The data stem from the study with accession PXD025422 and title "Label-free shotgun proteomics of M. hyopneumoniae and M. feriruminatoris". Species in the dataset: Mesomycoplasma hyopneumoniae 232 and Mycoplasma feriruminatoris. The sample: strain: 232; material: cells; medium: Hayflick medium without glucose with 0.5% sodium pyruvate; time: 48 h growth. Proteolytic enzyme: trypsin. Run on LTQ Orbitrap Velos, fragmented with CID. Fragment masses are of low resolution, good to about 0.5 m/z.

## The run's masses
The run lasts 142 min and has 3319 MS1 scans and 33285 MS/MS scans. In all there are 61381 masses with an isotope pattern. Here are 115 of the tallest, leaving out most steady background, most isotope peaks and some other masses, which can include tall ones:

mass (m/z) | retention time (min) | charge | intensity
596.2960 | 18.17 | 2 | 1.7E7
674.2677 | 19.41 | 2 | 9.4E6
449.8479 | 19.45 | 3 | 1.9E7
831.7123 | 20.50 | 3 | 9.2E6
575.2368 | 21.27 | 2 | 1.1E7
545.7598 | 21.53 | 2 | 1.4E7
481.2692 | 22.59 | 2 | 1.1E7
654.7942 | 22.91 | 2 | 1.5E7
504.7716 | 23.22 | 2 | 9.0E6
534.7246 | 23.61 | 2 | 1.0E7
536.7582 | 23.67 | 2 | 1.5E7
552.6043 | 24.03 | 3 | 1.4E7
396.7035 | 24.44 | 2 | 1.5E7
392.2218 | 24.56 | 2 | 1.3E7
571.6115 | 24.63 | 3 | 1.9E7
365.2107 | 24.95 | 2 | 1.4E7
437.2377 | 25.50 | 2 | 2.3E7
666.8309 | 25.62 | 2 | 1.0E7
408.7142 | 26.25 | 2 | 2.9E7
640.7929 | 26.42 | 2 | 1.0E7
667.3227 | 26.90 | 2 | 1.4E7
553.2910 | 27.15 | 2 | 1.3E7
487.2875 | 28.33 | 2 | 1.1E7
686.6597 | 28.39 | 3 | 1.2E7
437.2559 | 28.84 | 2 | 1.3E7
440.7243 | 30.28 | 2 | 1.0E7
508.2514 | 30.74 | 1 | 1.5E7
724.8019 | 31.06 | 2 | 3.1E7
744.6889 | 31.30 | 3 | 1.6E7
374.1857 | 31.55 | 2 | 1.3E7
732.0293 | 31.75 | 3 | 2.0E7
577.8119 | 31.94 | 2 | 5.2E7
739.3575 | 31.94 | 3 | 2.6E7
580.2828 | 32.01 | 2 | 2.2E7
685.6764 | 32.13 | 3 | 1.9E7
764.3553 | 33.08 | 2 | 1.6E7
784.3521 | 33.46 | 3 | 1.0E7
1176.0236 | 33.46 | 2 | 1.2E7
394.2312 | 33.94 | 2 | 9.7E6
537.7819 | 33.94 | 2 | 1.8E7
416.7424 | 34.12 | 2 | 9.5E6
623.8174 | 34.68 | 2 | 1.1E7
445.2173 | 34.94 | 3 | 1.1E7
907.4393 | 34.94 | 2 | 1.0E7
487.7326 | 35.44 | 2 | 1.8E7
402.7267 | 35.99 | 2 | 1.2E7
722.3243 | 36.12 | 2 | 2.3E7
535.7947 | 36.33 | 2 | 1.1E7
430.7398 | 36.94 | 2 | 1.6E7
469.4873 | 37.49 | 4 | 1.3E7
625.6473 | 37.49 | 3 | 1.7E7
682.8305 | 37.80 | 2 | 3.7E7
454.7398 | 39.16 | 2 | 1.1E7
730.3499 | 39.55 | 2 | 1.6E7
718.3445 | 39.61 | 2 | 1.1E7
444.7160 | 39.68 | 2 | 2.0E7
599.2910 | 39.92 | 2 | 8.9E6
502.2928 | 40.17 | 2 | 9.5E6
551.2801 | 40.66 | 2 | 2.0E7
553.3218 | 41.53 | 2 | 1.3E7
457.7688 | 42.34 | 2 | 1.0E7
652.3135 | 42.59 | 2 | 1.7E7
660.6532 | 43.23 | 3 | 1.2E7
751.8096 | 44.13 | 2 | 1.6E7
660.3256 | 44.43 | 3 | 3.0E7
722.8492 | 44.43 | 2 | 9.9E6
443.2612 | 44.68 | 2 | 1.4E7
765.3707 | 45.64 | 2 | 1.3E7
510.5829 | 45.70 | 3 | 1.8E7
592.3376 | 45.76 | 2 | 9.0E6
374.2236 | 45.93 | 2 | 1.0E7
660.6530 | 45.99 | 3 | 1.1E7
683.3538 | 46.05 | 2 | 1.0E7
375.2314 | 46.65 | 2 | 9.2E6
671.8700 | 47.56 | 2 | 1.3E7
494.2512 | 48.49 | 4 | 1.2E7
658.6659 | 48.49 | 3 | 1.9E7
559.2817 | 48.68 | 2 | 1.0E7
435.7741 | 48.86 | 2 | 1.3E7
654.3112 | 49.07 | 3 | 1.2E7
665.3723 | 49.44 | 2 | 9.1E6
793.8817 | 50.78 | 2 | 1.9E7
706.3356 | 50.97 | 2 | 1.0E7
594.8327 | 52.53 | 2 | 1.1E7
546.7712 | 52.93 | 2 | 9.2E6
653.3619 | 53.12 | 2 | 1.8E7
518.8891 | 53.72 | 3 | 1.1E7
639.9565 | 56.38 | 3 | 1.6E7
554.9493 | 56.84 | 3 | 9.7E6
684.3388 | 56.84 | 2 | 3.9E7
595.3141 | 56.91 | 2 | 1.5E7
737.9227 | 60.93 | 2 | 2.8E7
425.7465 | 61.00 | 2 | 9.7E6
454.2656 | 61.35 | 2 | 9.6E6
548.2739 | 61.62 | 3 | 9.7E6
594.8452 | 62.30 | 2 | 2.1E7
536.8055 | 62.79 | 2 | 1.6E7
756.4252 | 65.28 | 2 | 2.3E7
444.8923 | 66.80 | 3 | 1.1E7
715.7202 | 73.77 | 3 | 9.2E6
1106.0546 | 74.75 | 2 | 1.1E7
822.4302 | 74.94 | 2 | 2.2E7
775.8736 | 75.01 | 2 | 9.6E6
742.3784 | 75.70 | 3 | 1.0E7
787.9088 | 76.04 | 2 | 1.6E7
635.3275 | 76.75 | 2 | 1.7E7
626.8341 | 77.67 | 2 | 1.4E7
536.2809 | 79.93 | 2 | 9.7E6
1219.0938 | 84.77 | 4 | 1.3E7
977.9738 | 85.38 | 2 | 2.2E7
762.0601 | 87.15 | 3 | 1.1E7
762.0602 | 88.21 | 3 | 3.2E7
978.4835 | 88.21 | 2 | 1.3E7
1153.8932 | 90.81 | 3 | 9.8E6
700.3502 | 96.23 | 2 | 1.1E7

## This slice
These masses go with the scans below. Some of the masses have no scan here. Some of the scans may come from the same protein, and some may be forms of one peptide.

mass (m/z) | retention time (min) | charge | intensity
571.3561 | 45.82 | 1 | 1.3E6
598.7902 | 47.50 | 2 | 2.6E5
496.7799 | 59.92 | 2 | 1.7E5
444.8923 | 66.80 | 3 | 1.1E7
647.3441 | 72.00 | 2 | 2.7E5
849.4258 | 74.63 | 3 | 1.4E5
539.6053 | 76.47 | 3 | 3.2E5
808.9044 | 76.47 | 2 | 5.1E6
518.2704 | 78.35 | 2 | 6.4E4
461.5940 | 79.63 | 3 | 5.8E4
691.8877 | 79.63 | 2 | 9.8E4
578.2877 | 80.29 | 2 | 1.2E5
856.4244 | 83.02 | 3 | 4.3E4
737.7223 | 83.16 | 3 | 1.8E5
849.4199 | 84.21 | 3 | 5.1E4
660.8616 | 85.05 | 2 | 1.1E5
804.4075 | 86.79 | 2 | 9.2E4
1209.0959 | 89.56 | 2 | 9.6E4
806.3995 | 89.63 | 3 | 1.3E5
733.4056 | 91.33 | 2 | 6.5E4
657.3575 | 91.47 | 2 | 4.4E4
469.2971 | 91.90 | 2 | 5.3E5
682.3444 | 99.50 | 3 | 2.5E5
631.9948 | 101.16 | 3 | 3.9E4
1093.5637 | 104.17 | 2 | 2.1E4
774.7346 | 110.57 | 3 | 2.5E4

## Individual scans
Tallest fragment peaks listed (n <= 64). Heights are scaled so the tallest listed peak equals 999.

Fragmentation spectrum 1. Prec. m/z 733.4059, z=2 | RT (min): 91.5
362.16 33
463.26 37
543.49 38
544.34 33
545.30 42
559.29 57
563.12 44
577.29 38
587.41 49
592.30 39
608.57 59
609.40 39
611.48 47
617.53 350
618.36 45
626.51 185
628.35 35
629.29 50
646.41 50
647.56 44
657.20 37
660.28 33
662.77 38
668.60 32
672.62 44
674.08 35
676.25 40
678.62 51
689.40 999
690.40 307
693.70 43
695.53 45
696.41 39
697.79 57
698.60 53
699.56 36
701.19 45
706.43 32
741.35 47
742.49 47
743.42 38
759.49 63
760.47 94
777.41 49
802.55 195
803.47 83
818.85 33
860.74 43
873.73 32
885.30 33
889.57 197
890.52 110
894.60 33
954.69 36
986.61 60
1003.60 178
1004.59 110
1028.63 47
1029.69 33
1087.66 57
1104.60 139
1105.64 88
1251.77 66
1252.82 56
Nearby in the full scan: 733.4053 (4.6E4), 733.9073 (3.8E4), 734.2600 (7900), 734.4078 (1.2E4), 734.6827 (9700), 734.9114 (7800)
What each peak is: y5 (592.30); y6 (689.40); y7 (802.55); y8 (889.57); y9 (1003.60); y10 (1104.60); y11 (1251.77); y11 2+ (626.51); b3 (362.16); b4 (463.26); b5 (577.29); b7 (777.41); y9-NH3 (986.61); y10-NH3 (1087.66); y11-H2O 2+ (617.53); b5-H2O (559.29); b6-H2O (646.41); b7-H2O (759.49); b7-NH3 (760.47); y6 isotope (690.40); y7 isotope (803.47); y8 isotope (890.52); y9 isotope (1004.59); y10 isotope (1105.64); y11 isotope (1252.82)
Match: TLFTNSLPNFAIK
Assignment confidence: high

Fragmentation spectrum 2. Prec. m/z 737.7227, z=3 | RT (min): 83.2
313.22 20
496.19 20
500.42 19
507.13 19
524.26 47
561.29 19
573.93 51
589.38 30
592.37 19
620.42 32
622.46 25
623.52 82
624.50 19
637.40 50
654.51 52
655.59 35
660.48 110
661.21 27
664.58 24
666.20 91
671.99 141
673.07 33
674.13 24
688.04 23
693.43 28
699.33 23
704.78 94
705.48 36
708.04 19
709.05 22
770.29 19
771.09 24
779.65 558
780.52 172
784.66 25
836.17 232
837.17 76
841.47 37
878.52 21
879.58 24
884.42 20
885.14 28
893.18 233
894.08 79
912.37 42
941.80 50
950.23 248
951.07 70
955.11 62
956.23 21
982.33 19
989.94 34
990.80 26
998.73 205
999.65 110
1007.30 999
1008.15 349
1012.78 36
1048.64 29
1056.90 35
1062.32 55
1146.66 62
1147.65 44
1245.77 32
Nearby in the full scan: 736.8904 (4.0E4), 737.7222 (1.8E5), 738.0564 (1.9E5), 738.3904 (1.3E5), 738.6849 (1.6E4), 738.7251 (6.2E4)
What each peak is: y5 (589.38); y7 (841.47); y10 (1146.66); y10 2+ (573.93); y11 (1245.77); y11 2+ (623.52); y14 2+ (779.65); y15 2+ (836.17); y16 2+ (893.18); y17 2+ (950.23); y18 2+ (1007.30); y18 3+ (671.99); y19 2+ (1056.90); b3 (313.22); b6 (654.51); y19 3+ or y6 (704.78); y10 isotope (1147.65)
Match: VVNNNLVNVVFSAHDQLSNK
Assignment confidence: high

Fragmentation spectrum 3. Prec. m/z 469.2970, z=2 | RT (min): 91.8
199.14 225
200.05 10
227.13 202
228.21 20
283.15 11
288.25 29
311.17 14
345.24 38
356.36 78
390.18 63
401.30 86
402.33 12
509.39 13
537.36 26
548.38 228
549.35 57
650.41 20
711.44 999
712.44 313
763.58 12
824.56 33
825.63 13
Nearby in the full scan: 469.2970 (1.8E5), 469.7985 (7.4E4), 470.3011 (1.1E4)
What each peak is: y2 (288.25); y3 (401.30); y4 (548.38); y5 (711.44); y5 2+ (356.36); y6 (824.56); b2 (227.13); b3 (390.18); b4 (537.36); b5 (650.41); b6 (763.58); a2 (199.14); y3 isotope (402.33); y4 isotope (549.35); y5 isotope (712.44); y6 isotope (825.63)
Match: LLYFILR
Assignment confidence: fairly high

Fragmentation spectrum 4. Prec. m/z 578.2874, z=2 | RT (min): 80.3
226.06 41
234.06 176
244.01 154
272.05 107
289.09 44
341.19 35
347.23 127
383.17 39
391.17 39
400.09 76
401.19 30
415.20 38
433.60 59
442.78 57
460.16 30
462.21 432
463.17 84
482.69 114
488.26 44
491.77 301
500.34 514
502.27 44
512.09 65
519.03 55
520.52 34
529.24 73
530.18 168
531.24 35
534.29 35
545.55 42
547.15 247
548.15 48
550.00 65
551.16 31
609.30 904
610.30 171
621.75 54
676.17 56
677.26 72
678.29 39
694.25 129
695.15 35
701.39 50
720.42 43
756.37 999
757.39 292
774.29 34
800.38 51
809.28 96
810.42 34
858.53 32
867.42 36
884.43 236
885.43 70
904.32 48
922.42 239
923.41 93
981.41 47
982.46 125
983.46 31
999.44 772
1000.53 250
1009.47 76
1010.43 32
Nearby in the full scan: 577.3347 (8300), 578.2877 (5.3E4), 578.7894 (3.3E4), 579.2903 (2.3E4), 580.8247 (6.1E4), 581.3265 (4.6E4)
What each peak is: y2 (234.06); y3 (347.23); y4 (462.21); y5 (609.30); y6 (756.37); y7 (884.43); y7 2+ (442.78); y8 (999.44); y8 2+ (500.34); b3 (272.05); b4 (400.09); b5 (547.15); b6 (694.25); b7 (809.28); b8 (922.42); b9 (1009.47); y7-NH3 (867.42); y8-NH3 (982.46); b4-NH3 (383.17); b5-H2O (529.24); b5-NH3 (530.18); b6-H2O (676.17); b6-NH3 (677.26); b8-H2O (904.32); a3 (244.01); y4 isotope (463.17); b5-NH3 isotope (531.24); b5 isotope (548.15); y5 isotope (610.30); b6-NH3 isotope (678.29); b6 isotope (695.15); y6 isotope (757.39); b7 isotope (810.42); y7 isotope (885.43); b8 isotope (923.41); y8-NH3 isotope (983.46); y8 isotope (1000.53); b9 isotope (1010.43)
Match: GVDQFFDISK
Assignment confidence: high

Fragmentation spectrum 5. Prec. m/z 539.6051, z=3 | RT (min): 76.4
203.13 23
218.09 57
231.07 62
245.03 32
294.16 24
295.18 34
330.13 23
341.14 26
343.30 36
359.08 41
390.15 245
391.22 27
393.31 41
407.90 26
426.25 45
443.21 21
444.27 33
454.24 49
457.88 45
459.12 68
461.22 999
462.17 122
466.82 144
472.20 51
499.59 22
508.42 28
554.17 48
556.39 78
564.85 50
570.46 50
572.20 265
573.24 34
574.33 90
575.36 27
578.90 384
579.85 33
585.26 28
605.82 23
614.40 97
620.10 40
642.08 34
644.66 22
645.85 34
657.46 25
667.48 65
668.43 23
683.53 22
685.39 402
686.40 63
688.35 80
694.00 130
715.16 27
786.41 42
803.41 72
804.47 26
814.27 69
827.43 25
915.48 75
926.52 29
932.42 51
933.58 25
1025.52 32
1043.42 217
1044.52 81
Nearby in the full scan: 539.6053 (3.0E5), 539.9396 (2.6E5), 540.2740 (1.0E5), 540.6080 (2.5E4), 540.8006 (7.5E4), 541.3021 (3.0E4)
What each peak is: y2 (218.09); y4 (390.15); y5 (461.22); y6 (574.33); y7 (688.35); y8 (803.41); y9 (932.42); y9 2+ (466.82); y13 2+ (694.00); b2 (231.07); b3 (330.13); b4 (459.12); b5 (572.20); b6 (685.39); b9 (1043.42); b10 2+ (578.90); b11 2+ (614.40); y5-H2O (443.21); a2 (203.13); y4 isotope (391.22); y5 isotope (462.17); b5 isotope (573.24); y6 isotope (575.36); b6 isotope (686.40); y8 isotope (804.47); y9 isotope (933.58); b9 isotope (1044.52)
Match: TEVELIEDNIAGDAK
Assignment confidence: high

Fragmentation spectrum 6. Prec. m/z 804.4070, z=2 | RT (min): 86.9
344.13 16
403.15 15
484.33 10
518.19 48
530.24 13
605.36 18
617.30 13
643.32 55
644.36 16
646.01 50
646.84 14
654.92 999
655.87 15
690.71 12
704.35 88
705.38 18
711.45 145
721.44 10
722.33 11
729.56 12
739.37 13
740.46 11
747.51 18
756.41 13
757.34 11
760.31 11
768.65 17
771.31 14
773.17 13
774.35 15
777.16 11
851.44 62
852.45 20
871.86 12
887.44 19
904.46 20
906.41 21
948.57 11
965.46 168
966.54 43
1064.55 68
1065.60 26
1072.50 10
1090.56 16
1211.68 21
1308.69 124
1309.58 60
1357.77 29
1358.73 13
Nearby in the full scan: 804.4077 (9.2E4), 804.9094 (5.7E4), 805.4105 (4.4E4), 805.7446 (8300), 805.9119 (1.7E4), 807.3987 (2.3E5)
What each peak is: y4 (518.19); y6 (704.35); y7 (851.44); y8 (965.46); y9 (1064.55); y10 (1211.68); y11 (1308.69); y11 2+ (654.92); y12 2+ (711.45); b6 (643.32); b8 (904.46); b10 (1090.56); y11-H2O 2+ (646.01); b6 isotope (644.36); y6 isotope (705.38); y7 isotope (852.45); y8 isotope (966.54); y9 isotope (1065.60); y11 isotope (1309.58)
Match: GEIPFVNFSVDQQK
Assignment confidence: high

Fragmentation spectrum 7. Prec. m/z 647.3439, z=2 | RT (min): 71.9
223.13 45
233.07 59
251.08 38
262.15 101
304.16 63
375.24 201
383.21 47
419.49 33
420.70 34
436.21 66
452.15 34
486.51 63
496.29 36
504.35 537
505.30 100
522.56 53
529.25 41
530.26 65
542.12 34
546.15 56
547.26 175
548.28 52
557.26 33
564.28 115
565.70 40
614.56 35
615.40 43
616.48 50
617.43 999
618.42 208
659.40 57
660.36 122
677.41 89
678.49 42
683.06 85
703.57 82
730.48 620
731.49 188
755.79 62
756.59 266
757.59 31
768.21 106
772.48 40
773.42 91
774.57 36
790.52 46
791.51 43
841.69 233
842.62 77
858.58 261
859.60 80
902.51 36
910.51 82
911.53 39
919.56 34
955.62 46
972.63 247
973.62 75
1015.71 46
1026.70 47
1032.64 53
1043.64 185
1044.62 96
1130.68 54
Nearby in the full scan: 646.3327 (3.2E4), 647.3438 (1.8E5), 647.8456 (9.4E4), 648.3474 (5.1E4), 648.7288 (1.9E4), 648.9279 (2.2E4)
What each peak is: y2 (262.15); y3 (375.24); y4 (504.35); y5 (617.43); y6 (730.48); y7 (858.58); y8 (972.63); y9 (1043.64); y10 (1130.68); b2 (251.08); b4 (436.21); b5 (564.28); b6 (677.41); b7 (790.52); b8 (919.56); b9 (1032.64); y8-NH3 (955.62); y9-NH3 (1026.70); b2-H2O (233.07); b3-H2O (304.16); b5-NH3 (547.26); b6-H2O (659.40); b6-NH3 (660.36); b7-H2O (772.48); b7-NH3 (773.42); b8-NH3 (902.51); a2 (223.13); y4 isotope (505.30); b5-NH3 isotope (548.28); y5 isotope (618.42); b6 isotope (678.49); y6 isotope (731.49); b7-NH3 isotope (774.57); y7 isotope (859.60); y8 isotope (973.62); y9 isotope (1044.62)
Match: YSANQILELSR
Assignment confidence: high

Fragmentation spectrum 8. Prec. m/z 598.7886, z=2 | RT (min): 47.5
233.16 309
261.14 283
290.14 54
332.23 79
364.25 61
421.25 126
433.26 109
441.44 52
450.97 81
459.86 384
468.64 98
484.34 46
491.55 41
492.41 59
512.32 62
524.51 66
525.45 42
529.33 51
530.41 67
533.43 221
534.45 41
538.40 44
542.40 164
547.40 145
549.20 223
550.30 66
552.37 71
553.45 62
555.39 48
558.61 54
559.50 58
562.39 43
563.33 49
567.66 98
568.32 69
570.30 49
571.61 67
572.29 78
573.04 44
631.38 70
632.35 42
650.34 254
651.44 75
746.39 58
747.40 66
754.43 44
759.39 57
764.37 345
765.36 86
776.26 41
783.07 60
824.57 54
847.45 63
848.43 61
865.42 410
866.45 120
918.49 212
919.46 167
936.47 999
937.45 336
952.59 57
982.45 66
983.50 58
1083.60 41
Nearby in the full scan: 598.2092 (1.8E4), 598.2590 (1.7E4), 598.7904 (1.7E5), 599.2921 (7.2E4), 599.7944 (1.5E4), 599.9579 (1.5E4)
What each peak is: y2 (290.14); y3 (421.25); y4 (549.20); y5 (650.34); y6 (764.37); y7 (865.42); y8 (936.47); y8 2+ (468.64); y9 (1083.60); y9 2+ (542.40); b2 (261.14); b3 (332.23); b4 (433.26); b5 (547.40); y6-H2O (746.39); y6-NH3 (747.40); y7-H2O (847.45); y8-H2O (918.49); y8-H2O 2+ (459.86); y9-H2O 2+ (533.43); b5-H2O (529.33); b6-NH3 (631.38); b7-NH3 (759.39); a2 (233.16); y4 isotope (550.30); y5 isotope (651.44); y6 isotope (765.36); y7 isotope (866.45); y8 isotope (937.45)
Match: LFATNTQMDR
Assignment confidence: high

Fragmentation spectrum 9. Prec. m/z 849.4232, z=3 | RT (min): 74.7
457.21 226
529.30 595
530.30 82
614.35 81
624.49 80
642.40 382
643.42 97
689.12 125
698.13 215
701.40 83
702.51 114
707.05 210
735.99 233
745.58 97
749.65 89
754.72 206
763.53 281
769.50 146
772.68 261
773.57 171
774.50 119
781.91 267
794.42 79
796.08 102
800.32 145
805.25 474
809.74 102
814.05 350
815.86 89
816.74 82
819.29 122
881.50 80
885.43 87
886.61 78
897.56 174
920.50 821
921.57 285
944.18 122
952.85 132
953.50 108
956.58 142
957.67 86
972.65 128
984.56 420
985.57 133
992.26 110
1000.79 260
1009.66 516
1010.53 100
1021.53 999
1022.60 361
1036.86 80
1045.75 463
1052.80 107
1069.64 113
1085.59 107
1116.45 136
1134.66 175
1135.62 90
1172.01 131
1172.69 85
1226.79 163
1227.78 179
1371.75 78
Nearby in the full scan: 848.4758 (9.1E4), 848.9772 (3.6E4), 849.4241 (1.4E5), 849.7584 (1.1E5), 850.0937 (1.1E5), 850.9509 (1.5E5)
What each peak is: y5 (529.30); y6 (642.40); y8 (920.50); y9 (1021.53); y10 (1134.66); y14 2+ (781.91); y19 2+ (1045.75); b5 (457.21); b8 (769.50); b9 (897.56); b10 (984.56); b14 2+ (707.05); b15 2+ (763.53); b16 2+ (814.05); b19 2+ (1009.66); b22 2+ (1172.01); y5 isotope (530.30); y6 isotope (643.42); y8 isotope (921.57); b10 isotope (985.57); y9 isotope (1022.60); y10 isotope (1135.62)
Match: KAEGAPSQQSPTTELTN[Deamidated]YLPDLGK
Assignment confidence: high

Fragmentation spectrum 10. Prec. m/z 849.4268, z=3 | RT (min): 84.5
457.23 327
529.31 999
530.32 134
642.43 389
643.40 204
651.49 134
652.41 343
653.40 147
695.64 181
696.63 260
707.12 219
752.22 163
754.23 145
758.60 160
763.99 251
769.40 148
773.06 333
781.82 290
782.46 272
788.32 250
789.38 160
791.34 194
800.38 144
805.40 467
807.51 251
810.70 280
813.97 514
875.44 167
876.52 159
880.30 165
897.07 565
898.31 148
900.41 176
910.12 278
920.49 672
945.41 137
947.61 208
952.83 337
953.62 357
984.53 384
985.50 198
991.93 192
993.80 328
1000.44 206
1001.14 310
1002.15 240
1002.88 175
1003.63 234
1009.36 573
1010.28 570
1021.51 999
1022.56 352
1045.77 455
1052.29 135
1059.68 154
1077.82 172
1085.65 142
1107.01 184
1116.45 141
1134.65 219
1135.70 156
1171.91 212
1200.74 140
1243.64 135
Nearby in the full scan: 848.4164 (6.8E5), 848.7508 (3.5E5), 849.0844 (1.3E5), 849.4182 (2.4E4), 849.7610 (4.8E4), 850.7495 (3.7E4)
The same precursor as scan 9, but 10 min later. Recurring here: that scan's b19 2+, y5, y6, y8, y9, y10, y14 2+ and y19 2+.
What each peak is: y5 (529.31); y6 (642.43); y7 (805.40); y8 (920.49); y9 (1021.51); y10 (1134.65); y14 2+ (781.82); y17 2+ (953.62); y19 2+ (1045.77); b5 (457.23); b8 (769.40); b10 (984.53); b14 2+ (707.12); b16 2+ (813.97); b18 2+ (952.83); b19 2+ (1009.36); b19-H2O 2+ (1000.44); b23 2+ or y23-H2O 2+ (1200.74); y5 isotope (530.32); y6 isotope (643.40); b10 isotope (985.50); y9 isotope (1022.56); y10 isotope (1135.70)
Match: KAEGAPSQQSPTTELTN[Deamidated]YLPDLGK
Assignment confidence: high

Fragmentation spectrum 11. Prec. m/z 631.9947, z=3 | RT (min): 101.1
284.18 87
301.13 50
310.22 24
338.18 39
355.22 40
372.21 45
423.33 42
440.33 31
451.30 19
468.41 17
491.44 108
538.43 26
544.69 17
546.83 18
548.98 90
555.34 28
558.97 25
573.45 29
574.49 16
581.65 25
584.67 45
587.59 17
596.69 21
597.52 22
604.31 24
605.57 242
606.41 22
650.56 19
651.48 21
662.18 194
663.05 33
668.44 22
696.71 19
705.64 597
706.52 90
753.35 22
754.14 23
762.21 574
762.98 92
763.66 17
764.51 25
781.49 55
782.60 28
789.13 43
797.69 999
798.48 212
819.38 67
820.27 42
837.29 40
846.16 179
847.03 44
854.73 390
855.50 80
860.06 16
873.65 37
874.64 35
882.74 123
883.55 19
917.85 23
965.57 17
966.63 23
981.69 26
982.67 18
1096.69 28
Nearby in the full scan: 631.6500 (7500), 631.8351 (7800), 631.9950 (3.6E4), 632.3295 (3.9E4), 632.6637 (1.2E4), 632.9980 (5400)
What each peak is: y8 (981.69); y8 2+ (491.44); y9 2+ (548.98); y11 2+ (662.18); y12 2+ (705.64); y13 2+ (762.21); y14 2+ (797.69); y15 2+ (854.73); b2 (301.13); b3 (372.21); b2-NH3 (284.18); b3-NH3 (355.22); b5-NH3 (555.34); b6-NH3 (668.44); y10 2+ or b11-H2O 2+ (605.57); y8 isotope (982.67)
Match: WNALSLIDSLNNDYKK
Assignment confidence: high

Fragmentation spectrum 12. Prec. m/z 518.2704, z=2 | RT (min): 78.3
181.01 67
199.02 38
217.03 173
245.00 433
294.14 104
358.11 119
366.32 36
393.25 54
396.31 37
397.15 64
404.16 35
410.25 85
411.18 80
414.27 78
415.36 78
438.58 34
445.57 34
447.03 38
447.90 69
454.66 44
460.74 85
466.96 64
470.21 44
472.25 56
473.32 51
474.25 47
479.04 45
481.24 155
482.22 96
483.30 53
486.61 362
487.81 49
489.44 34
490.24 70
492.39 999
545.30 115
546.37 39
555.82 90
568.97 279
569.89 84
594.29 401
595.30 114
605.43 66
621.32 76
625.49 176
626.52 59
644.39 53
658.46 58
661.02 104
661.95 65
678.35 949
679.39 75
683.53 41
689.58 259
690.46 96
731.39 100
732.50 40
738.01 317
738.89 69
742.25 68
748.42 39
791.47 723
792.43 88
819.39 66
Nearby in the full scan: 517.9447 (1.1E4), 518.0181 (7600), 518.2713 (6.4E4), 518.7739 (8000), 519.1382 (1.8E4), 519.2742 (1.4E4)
What each peak is: y2 (294.14); y3 (393.25); y5 (621.32); y6 (678.35); y7 (791.47); y8 2+ (460.74); b2 (245.00); b3 (358.11); b7 (742.25); b4-H2O (397.15); a2 (217.03); y6 isotope (679.39); y7 isotope (792.43)
Match: DELGDIVFK
Assignment confidence: high

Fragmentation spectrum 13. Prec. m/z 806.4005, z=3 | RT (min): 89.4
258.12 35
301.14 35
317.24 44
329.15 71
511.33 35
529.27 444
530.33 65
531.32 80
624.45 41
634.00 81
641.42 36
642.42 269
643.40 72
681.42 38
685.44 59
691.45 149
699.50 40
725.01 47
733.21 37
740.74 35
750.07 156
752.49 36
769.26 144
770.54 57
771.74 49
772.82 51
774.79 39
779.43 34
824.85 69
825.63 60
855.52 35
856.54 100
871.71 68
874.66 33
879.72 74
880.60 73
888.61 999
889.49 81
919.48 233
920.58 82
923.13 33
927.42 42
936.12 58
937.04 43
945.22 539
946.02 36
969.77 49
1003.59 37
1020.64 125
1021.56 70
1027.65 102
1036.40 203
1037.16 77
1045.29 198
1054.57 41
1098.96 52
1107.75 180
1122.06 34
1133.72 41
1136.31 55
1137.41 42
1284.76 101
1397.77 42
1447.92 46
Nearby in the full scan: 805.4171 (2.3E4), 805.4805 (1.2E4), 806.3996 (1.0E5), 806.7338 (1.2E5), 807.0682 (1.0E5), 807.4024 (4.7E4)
Relative to scan 9, the neutral mass is about 129.07 Da lighter. The peaks in common include scan 9's y5, y6 and y19 2+. Moved by the same mass, divided by the ion's charge: scan 9's b15 2+ to 699.50 (b14 2+ here), b19 2+ to 945.22 (b18 2+ here), b22 2+ to 1107.75 (b21 2+ here).
What each peak is: y3 (317.24); y5 (529.27); y6 (642.42); y8 (919.48); y9 (1020.64); y10 (1133.72); y15 2+ (824.85); y19 2+ (1045.29); b3 (258.12); b4 (329.15); b7 (641.42); b8 (769.26); b9 (856.54); b11 (1054.57); b13 (1284.76); b14 (1397.77); b14 2+ (699.50); b15 2+ (750.07); b17 2+ (888.61); b18 2+ (945.22); b21 2+ (1107.75); b22 2+ (1136.31); y9-NH3 (1003.59); b13-H2O 2+ (634.00); y5 isotope (530.33); y6 isotope (643.40); y8 isotope (920.58); y9 isotope (1021.56)
Match: AEGAPSQQSPTTELTNYLPDLGK
Assignment confidence: high

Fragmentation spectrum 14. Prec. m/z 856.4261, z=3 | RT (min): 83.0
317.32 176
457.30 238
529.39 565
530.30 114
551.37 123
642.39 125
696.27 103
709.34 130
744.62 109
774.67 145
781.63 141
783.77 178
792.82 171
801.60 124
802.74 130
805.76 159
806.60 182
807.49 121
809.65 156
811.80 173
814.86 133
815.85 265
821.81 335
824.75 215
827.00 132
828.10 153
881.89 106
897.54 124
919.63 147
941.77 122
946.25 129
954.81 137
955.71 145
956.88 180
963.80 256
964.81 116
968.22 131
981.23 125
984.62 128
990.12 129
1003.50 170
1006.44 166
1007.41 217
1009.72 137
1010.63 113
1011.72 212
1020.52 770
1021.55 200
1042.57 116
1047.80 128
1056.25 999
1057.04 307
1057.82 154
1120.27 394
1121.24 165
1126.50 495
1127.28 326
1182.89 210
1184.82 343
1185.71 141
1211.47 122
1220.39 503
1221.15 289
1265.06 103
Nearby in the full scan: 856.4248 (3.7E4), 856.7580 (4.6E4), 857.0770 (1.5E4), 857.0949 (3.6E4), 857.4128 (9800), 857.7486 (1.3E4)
Relative to scan 10, this peptide measures about 21.00 Da heavier. Shared peaks include that scan's b5, b10 and y5. Moved by the same mass, divided by the ion's charge: that scan's y19 2+ to 1056.25.
What each peak is: y3 (317.32); y5 (529.39); y8 (919.63); y9 (1020.52); y14 2+ (792.82); y19 2+ (1056.25); y21 2+ (1120.27); y22 2+ (1184.82); y23 2+ (1220.39); b5 (457.30); b9 (897.54); b10 (984.62); b15 2+ (774.67); b21 2+ (1126.50); b22 2+ (1182.89); y6 or b13 2+ (642.39); b18 2+ or y17 2+ (963.80); y5 isotope (530.30); y9 isotope (1021.55)
Match: KAEGAPSQQSPTTELTNYLPDLGK and a sodium ion in place of a proton (+21.982 Da), position not fixed by the fragments
Assignment confidence: fairly high

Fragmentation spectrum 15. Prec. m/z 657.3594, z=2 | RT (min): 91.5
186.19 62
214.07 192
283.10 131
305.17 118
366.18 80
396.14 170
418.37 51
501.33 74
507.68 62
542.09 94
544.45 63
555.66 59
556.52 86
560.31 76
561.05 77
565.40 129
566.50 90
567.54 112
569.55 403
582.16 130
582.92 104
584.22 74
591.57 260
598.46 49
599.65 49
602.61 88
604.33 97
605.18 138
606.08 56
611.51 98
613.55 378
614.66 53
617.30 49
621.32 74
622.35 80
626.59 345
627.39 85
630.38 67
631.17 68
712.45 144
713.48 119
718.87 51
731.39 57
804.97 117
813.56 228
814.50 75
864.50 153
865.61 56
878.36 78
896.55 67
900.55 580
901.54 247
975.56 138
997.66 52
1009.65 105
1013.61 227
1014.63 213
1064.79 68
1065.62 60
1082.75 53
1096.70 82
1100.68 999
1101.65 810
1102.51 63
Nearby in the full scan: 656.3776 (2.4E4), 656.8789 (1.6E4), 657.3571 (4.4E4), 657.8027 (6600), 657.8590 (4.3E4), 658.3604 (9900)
What each peak is: y3 (305.17); y4 (418.37); y5 (565.40); y6 (712.45); y7 (813.56); y8 (900.55); y9 (1013.61); y10 (1100.68); b2 (214.07); b5 (501.33); b8 (896.55); b9 (1009.65); b10 (1096.70); y10-H2O (1082.75); y11-H2O 2+ (591.57); b3-H2O (283.10); b7-H2O (731.39); a2 (186.19); y7 isotope (814.50); y8 isotope (901.54); y10 isotope (1101.65)
Match: NVSLSTFFISAK
Assignment confidence: high

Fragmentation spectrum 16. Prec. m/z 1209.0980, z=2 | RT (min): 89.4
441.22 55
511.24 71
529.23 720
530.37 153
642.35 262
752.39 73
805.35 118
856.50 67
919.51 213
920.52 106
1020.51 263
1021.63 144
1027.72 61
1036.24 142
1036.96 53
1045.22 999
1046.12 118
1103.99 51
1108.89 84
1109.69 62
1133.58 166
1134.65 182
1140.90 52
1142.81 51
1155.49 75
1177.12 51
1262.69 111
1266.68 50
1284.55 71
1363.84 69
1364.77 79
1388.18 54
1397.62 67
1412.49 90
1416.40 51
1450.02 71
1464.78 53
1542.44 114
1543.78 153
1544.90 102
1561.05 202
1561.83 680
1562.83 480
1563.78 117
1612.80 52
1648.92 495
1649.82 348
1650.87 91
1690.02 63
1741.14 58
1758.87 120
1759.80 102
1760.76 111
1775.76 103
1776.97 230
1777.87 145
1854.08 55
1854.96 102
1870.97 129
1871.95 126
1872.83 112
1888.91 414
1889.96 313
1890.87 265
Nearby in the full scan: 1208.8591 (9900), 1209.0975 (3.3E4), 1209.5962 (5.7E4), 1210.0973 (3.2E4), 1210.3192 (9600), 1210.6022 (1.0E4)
The same neutral mass as scan 13, at another charge and at about the same time. Recurring here: that scan's b13, b14, y5, y6, y8, y9, y10 and y19 2+.
What each peak is: y5 (529.23); y6 (642.35); y7 (805.35); y8 (919.51); y9 (1020.51); y10 (1133.58); y11 (1262.69); y12 (1363.84); y13 (1464.78); y14 (1561.83); y15 (1648.92); y16 (1776.97); y19 2+ (1045.22); b9 (856.50); b12 (1155.49); b13 (1284.55); b14 (1397.62); b16 (1612.80); b17 (1775.76); b18 (1888.91); y5-H2O (511.24); y14-H2O (1543.78); y19-H2O 2+ (1036.24); b8-NH3 (752.39); b13-H2O (1266.68); b18-H2O (1870.97); y16-H2O or b17-NH3 (1758.87); y5 isotope (530.37); y8 isotope (920.52); y9 isotope (1021.63); y14-H2O isotope (1544.90); y14 isotope (1562.83); y15 isotope (1649.82); y16 isotope (1777.87); b18-H2O isotope (1871.95); b18 isotope (1889.96)
Match: AEGAPSQQSPTTELTNYLPDLGK
Assignment confidence: high

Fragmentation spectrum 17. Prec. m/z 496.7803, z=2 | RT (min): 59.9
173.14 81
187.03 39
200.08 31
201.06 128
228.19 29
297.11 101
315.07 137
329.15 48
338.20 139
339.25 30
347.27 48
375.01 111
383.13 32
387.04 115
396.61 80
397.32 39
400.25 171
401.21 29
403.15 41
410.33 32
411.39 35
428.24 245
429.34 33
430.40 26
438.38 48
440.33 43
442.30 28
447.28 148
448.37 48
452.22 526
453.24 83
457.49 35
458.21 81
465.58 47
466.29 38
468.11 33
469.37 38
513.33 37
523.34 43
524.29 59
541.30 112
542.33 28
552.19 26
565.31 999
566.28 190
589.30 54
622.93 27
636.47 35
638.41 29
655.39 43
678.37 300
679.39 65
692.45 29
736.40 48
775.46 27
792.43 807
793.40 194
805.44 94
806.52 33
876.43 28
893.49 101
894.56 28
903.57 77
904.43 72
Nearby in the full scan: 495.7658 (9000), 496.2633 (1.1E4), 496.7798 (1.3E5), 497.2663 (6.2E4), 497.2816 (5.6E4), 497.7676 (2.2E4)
What each peak is: y2 (338.20); y3 (452.22); y4 (565.31); y5 (678.37); y6 (792.43); y6 2+ (396.61); y7 (893.49); y7 2+ (447.28); b2 (201.06); b3 (315.07); b4 (428.24); b5 (541.30); b6 (655.39); y6-NH3 (775.46); y7-NH3 (876.43); b3-H2O (297.11); b4-H2O (410.33); b5-H2O (523.34); b5-NH3 (524.29); b6-NH3 (638.41); a2 (173.14); a4 (400.25); a5 (513.33); b4 isotope (429.34); y3 isotope (453.24); b5 isotope (542.33); y4 isotope (566.28); y5 isotope (679.39); y6 isotope (793.40); y7 isotope (894.56)
Match: VTNLLNYR
Assignment confidence: high

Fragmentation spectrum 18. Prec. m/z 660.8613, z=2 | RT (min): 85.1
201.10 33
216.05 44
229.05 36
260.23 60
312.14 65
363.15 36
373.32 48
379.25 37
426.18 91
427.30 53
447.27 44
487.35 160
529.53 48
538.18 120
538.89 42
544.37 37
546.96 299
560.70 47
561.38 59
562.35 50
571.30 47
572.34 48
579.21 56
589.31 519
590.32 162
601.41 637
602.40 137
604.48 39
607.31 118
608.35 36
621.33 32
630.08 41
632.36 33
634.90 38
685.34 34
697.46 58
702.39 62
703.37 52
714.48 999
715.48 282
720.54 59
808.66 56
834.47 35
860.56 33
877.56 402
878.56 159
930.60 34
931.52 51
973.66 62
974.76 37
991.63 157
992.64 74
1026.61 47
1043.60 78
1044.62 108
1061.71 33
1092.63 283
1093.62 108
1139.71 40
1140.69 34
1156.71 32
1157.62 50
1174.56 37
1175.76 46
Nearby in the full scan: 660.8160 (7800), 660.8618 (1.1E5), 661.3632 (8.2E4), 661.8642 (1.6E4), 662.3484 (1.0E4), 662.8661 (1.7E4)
What each peak is: y2 (260.23); y3 (373.32); y4 (487.35); y5 (601.41); y6 (714.48); y7 (877.56); y8 (991.63); y9 (1092.63); y9 2+ (546.96); b2 (229.05); b5 (607.31); b7 (834.47); b9 (1061.71); b10 (1174.56); y6-NH3 (697.46); y7-NH3 (860.56); b3-H2O (312.14); b4-H2O (426.18); b5-H2O (589.31); b6-H2O (702.39); b8-NH3 (931.52); b9-H2O (1043.60); b9-NH3 (1044.62); b10-H2O (1156.71); b10-NH3 (1157.62); a2 (201.10); y5 isotope (602.40); b5 isotope (608.35); y6 isotope (715.48); y7 isotope (878.56); y8 isotope (992.64); y9 isotope (1093.62)
Match: EVTNYLNNLLK
Assignment confidence: high

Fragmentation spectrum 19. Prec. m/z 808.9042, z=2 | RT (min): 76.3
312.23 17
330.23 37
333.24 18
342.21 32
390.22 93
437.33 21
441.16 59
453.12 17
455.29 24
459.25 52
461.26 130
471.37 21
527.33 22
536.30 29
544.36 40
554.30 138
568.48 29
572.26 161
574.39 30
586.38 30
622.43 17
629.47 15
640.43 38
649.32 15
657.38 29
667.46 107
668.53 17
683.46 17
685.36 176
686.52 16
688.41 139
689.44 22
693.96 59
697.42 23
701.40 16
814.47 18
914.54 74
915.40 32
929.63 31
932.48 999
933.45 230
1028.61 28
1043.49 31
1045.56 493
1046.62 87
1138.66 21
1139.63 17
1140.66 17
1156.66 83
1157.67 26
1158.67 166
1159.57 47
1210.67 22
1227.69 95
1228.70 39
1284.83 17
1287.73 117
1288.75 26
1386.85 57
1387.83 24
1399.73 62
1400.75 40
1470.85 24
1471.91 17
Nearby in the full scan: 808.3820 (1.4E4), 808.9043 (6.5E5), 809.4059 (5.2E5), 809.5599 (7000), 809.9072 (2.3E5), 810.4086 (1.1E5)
The same neutral mass as scan 5, at another charge and at about the same time. The peaks in common include that scan's b6, b9, y4, y5, y6, y7, y9 and y13 2+.
What each peak is: y3 (333.24); y4 (390.22); y5 (461.26); y6 (574.39); y7 (688.41); y9 (932.48); y10 (1045.56); y11 (1158.67); y12 (1287.73); y13 (1386.85); y13 2+ (693.96); b3 (330.23); b4 (459.25); b5 (572.26); b6 (685.36); b7 (814.47); b8 (929.63); b9 (1043.49); b10 (1156.66); b11 (1227.69); b13 (1399.73); b14 (1470.85); y9-H2O (914.54); y10-NH3 (1028.61); y11-H2O (1140.66); b3-H2O (312.23); b4-H2O (441.16); b5-H2O (554.30); b6-H2O (667.46); b10-H2O (1138.66); b11-NH3 (1210.67); a5 (544.36); a6 (657.38); b6-H2O isotope (668.53); b6 isotope (686.52); y7 isotope (689.44); y9 isotope (933.45); y10 isotope (1046.62); b10 isotope (1157.67); y11 isotope (1159.57); b11 isotope (1228.70); y12 isotope (1288.75); y13 isotope (1387.83); b13 isotope (1400.75); b14 isotope (1471.91)
Match: TEVELIEDNIAGDAK
Assignment confidence: high

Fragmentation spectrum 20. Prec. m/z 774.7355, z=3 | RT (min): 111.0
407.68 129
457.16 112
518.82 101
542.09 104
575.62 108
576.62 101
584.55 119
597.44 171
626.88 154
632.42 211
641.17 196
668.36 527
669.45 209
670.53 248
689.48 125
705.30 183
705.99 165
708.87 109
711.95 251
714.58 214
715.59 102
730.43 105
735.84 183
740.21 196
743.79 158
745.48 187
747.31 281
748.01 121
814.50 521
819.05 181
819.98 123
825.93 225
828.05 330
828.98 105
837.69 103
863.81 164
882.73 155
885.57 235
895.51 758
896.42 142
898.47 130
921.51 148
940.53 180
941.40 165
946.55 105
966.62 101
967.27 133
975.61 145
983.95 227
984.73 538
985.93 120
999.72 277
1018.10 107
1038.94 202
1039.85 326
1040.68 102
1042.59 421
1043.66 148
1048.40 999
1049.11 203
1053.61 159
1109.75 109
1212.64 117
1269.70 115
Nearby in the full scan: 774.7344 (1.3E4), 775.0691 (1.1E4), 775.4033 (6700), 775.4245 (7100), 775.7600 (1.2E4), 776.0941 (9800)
What each peak is: y5 (597.44); y6 (668.36); y8 (895.51); y9 (1042.59); y11 (1269.70); y16 2+ (940.53); y17 2+ (983.95); y18 2+ (1048.40); b9 (1053.61); b10 2+ (584.55); b11 2+ (641.17); b12 2+ (714.58); b14 2+ (828.05); b15 2+ (863.81); y6 isotope (669.45); y8 isotope (896.42); y9 isotope (1043.66)
Match: NLQSNFHLVNLFNLADFSTK
Assignment confidence: fairly high

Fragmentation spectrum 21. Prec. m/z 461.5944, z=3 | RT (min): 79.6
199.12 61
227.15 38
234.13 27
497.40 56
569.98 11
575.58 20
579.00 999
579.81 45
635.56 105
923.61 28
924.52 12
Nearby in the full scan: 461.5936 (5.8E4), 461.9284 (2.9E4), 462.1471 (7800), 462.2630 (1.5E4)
What each peak is: y2 (234.13); y8 2+ (497.40); y9 2+ (579.00); y10 2+ (635.56); b2 (227.15); b9 2+ (575.58); a2 (199.12)
Match: LLYFILRDDSK
Assignment confidence: fairly high

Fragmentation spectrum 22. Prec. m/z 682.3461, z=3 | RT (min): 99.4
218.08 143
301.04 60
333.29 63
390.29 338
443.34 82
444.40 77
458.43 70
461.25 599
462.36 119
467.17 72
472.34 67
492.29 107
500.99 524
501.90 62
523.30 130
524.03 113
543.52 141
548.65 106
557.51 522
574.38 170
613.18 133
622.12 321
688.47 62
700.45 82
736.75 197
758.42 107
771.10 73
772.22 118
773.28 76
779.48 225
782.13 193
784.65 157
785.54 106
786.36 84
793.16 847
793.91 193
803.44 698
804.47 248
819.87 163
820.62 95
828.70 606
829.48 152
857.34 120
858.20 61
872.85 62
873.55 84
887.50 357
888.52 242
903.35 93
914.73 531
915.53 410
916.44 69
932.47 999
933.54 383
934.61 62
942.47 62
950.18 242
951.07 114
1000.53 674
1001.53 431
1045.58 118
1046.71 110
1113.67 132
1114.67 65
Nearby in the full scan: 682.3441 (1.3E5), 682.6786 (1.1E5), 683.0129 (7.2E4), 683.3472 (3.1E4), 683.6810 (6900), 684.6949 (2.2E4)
Relative to scan 19, the neutral mass is about 428.22 Da heavier. Shared peaks include scan 19's y3, y4, y5, y6, y7, y9 and y10. Moved by the same mass: scan 19's b4 to 887.50 (b7 here), b5 to 1000.53 (b8 here), b6 to 1113.67 (b9 here).
What each peak is: y2 (218.08); y3 (333.29); y4 (390.29); y5 (461.25); y6 (574.38); y7 (688.47); y8 (803.44); y9 (932.47); y10 (1045.58); y10 2+ (523.30); b2 (301.04); b7 (887.50); b8 (1000.53); b8 2+ (500.99); b9 (1113.67); b9 2+ (557.51); b10 2+ (622.12); b12 2+ (736.75); b13 2+ (793.16); b14 2+ (828.70); b15 2+ (857.34); b16 2+ (914.73); b17 2+ (950.18); y5-H2O (443.34); b6 or y14 2+ (758.42); y5 isotope (462.36); y8 isotope (804.47); b7 isotope (888.52); y9 isotope (933.54); b8 isotope (1001.53); b9 isotope (1114.67)
Match: NWKTEVELIEDNIAGDAK
Assignment confidence: high

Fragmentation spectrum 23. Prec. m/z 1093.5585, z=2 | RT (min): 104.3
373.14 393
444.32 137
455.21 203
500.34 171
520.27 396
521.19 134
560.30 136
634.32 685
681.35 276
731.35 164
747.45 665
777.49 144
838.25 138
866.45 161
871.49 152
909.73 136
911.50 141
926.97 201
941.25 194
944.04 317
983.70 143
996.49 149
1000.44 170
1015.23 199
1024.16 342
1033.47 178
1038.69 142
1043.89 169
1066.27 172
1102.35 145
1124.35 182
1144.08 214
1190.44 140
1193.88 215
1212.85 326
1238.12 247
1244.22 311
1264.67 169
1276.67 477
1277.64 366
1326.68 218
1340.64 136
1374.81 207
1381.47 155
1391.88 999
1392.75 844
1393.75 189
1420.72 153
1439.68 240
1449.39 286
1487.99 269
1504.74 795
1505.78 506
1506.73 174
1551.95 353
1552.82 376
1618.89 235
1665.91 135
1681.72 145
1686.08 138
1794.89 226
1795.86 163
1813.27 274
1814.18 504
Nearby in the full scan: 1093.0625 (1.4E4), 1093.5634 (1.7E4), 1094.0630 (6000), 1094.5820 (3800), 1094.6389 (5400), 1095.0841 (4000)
What each peak is: y3 (373.14); y4 (520.27); y5 (634.32); y6 (747.45); y11 (1277.64); y13 (1505.78); y14 (1618.89); y15 2+ (866.45); y17 2+ (983.70); b4 (455.21); b6 (681.35); b9 (996.49); b12 (1326.68); b13 (1439.68); b14 (1552.82); y4 isotope (521.19); y13 isotope (1506.73)
Match: YGSFLLLDSN[Deamidated]NTIINFPEK
Assignment confidence: low
Other candidates: YGSFLLLDSNN[Deamidated]TIINFPEK (low)

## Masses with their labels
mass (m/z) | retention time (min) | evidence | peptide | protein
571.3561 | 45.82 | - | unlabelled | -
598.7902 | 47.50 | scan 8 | LFATNTQMDR | mhp279
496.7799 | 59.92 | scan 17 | VTNLLNYR | mhp279
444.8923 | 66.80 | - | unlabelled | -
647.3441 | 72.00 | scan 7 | YSANQILELSR | mhp279
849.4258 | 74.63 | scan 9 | KAEGAPSQQSPTTELTN[Deamidated]YLPDLGK | P97
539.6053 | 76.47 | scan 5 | TEVELIEDNIAGDAK | P97
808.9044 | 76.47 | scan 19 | TEVELIEDNIAGDAK | P97
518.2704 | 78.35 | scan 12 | DELGDIVFK | mhp279
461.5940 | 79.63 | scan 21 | LLYFILRDDSK | P97
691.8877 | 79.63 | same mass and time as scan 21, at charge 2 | LLYFILRDDSK | P97
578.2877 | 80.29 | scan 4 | GVDQFFDISK | mhp279
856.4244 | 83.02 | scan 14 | KAEGAPSQQSPTTELTNYLPDLGK, carrying a sodium ion in place of a proton (+21.982 Da) at an undetermined site | P97
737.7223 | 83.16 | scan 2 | VVNNNLVNVVFSAHDQLSNK | mhp279
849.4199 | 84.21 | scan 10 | KAEGAPSQQSPTTELTN[Deamidated]YLPDLGK | P97
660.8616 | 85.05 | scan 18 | EVTNYLNNLLK | mhp279
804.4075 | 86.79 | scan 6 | GEIPFVNFSVDQQK | mhp279
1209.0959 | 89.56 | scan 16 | AEGAPSQQSPTTELTNYLPDLGK | P97
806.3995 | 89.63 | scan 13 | AEGAPSQQSPTTELTNYLPDLGK | P97
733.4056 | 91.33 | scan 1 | TLFTNSLPNFAIK | mhp279
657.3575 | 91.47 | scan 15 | NVSLSTFFISAK | mhp279
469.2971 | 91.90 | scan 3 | LLYFILR | P97
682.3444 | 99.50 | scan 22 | NWKTEVELIEDNIAGDAK | P97
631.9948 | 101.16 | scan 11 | WNALSLIDSLNNDYKK | mhp279
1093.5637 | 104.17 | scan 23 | YGSFLLLDSN[Deamidated]NTIINFPEK (uncertain) | mhp279
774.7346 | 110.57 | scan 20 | NLQSNFHLVNLFNLADFSTK | mhp279

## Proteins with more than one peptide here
- Scans 1, 2, 4, 6, 7, 8, 11, 12, 15, 17, 18, 20 and 23: 13 peptides of Uncharacterized protein (mhp279, Q601C3, Mesomycoplasma hyopneumoniae). These scans cover residues 88-118, 143-162, 177-190, 204-219, 230-248, 256-264, 294-312, 332-353 and 356-378 of its 976 residues.
- Scans 3, 5, 9, 10, 13, 14, 16, 19, 21 and 22: 6 peptides of Protein p97 cilium adhesin (P97, Q601L9, Mesomycoplasma hyopneumoniae). These scans cover residues 1018-1041 and 1053-1081 of its 1108 residues.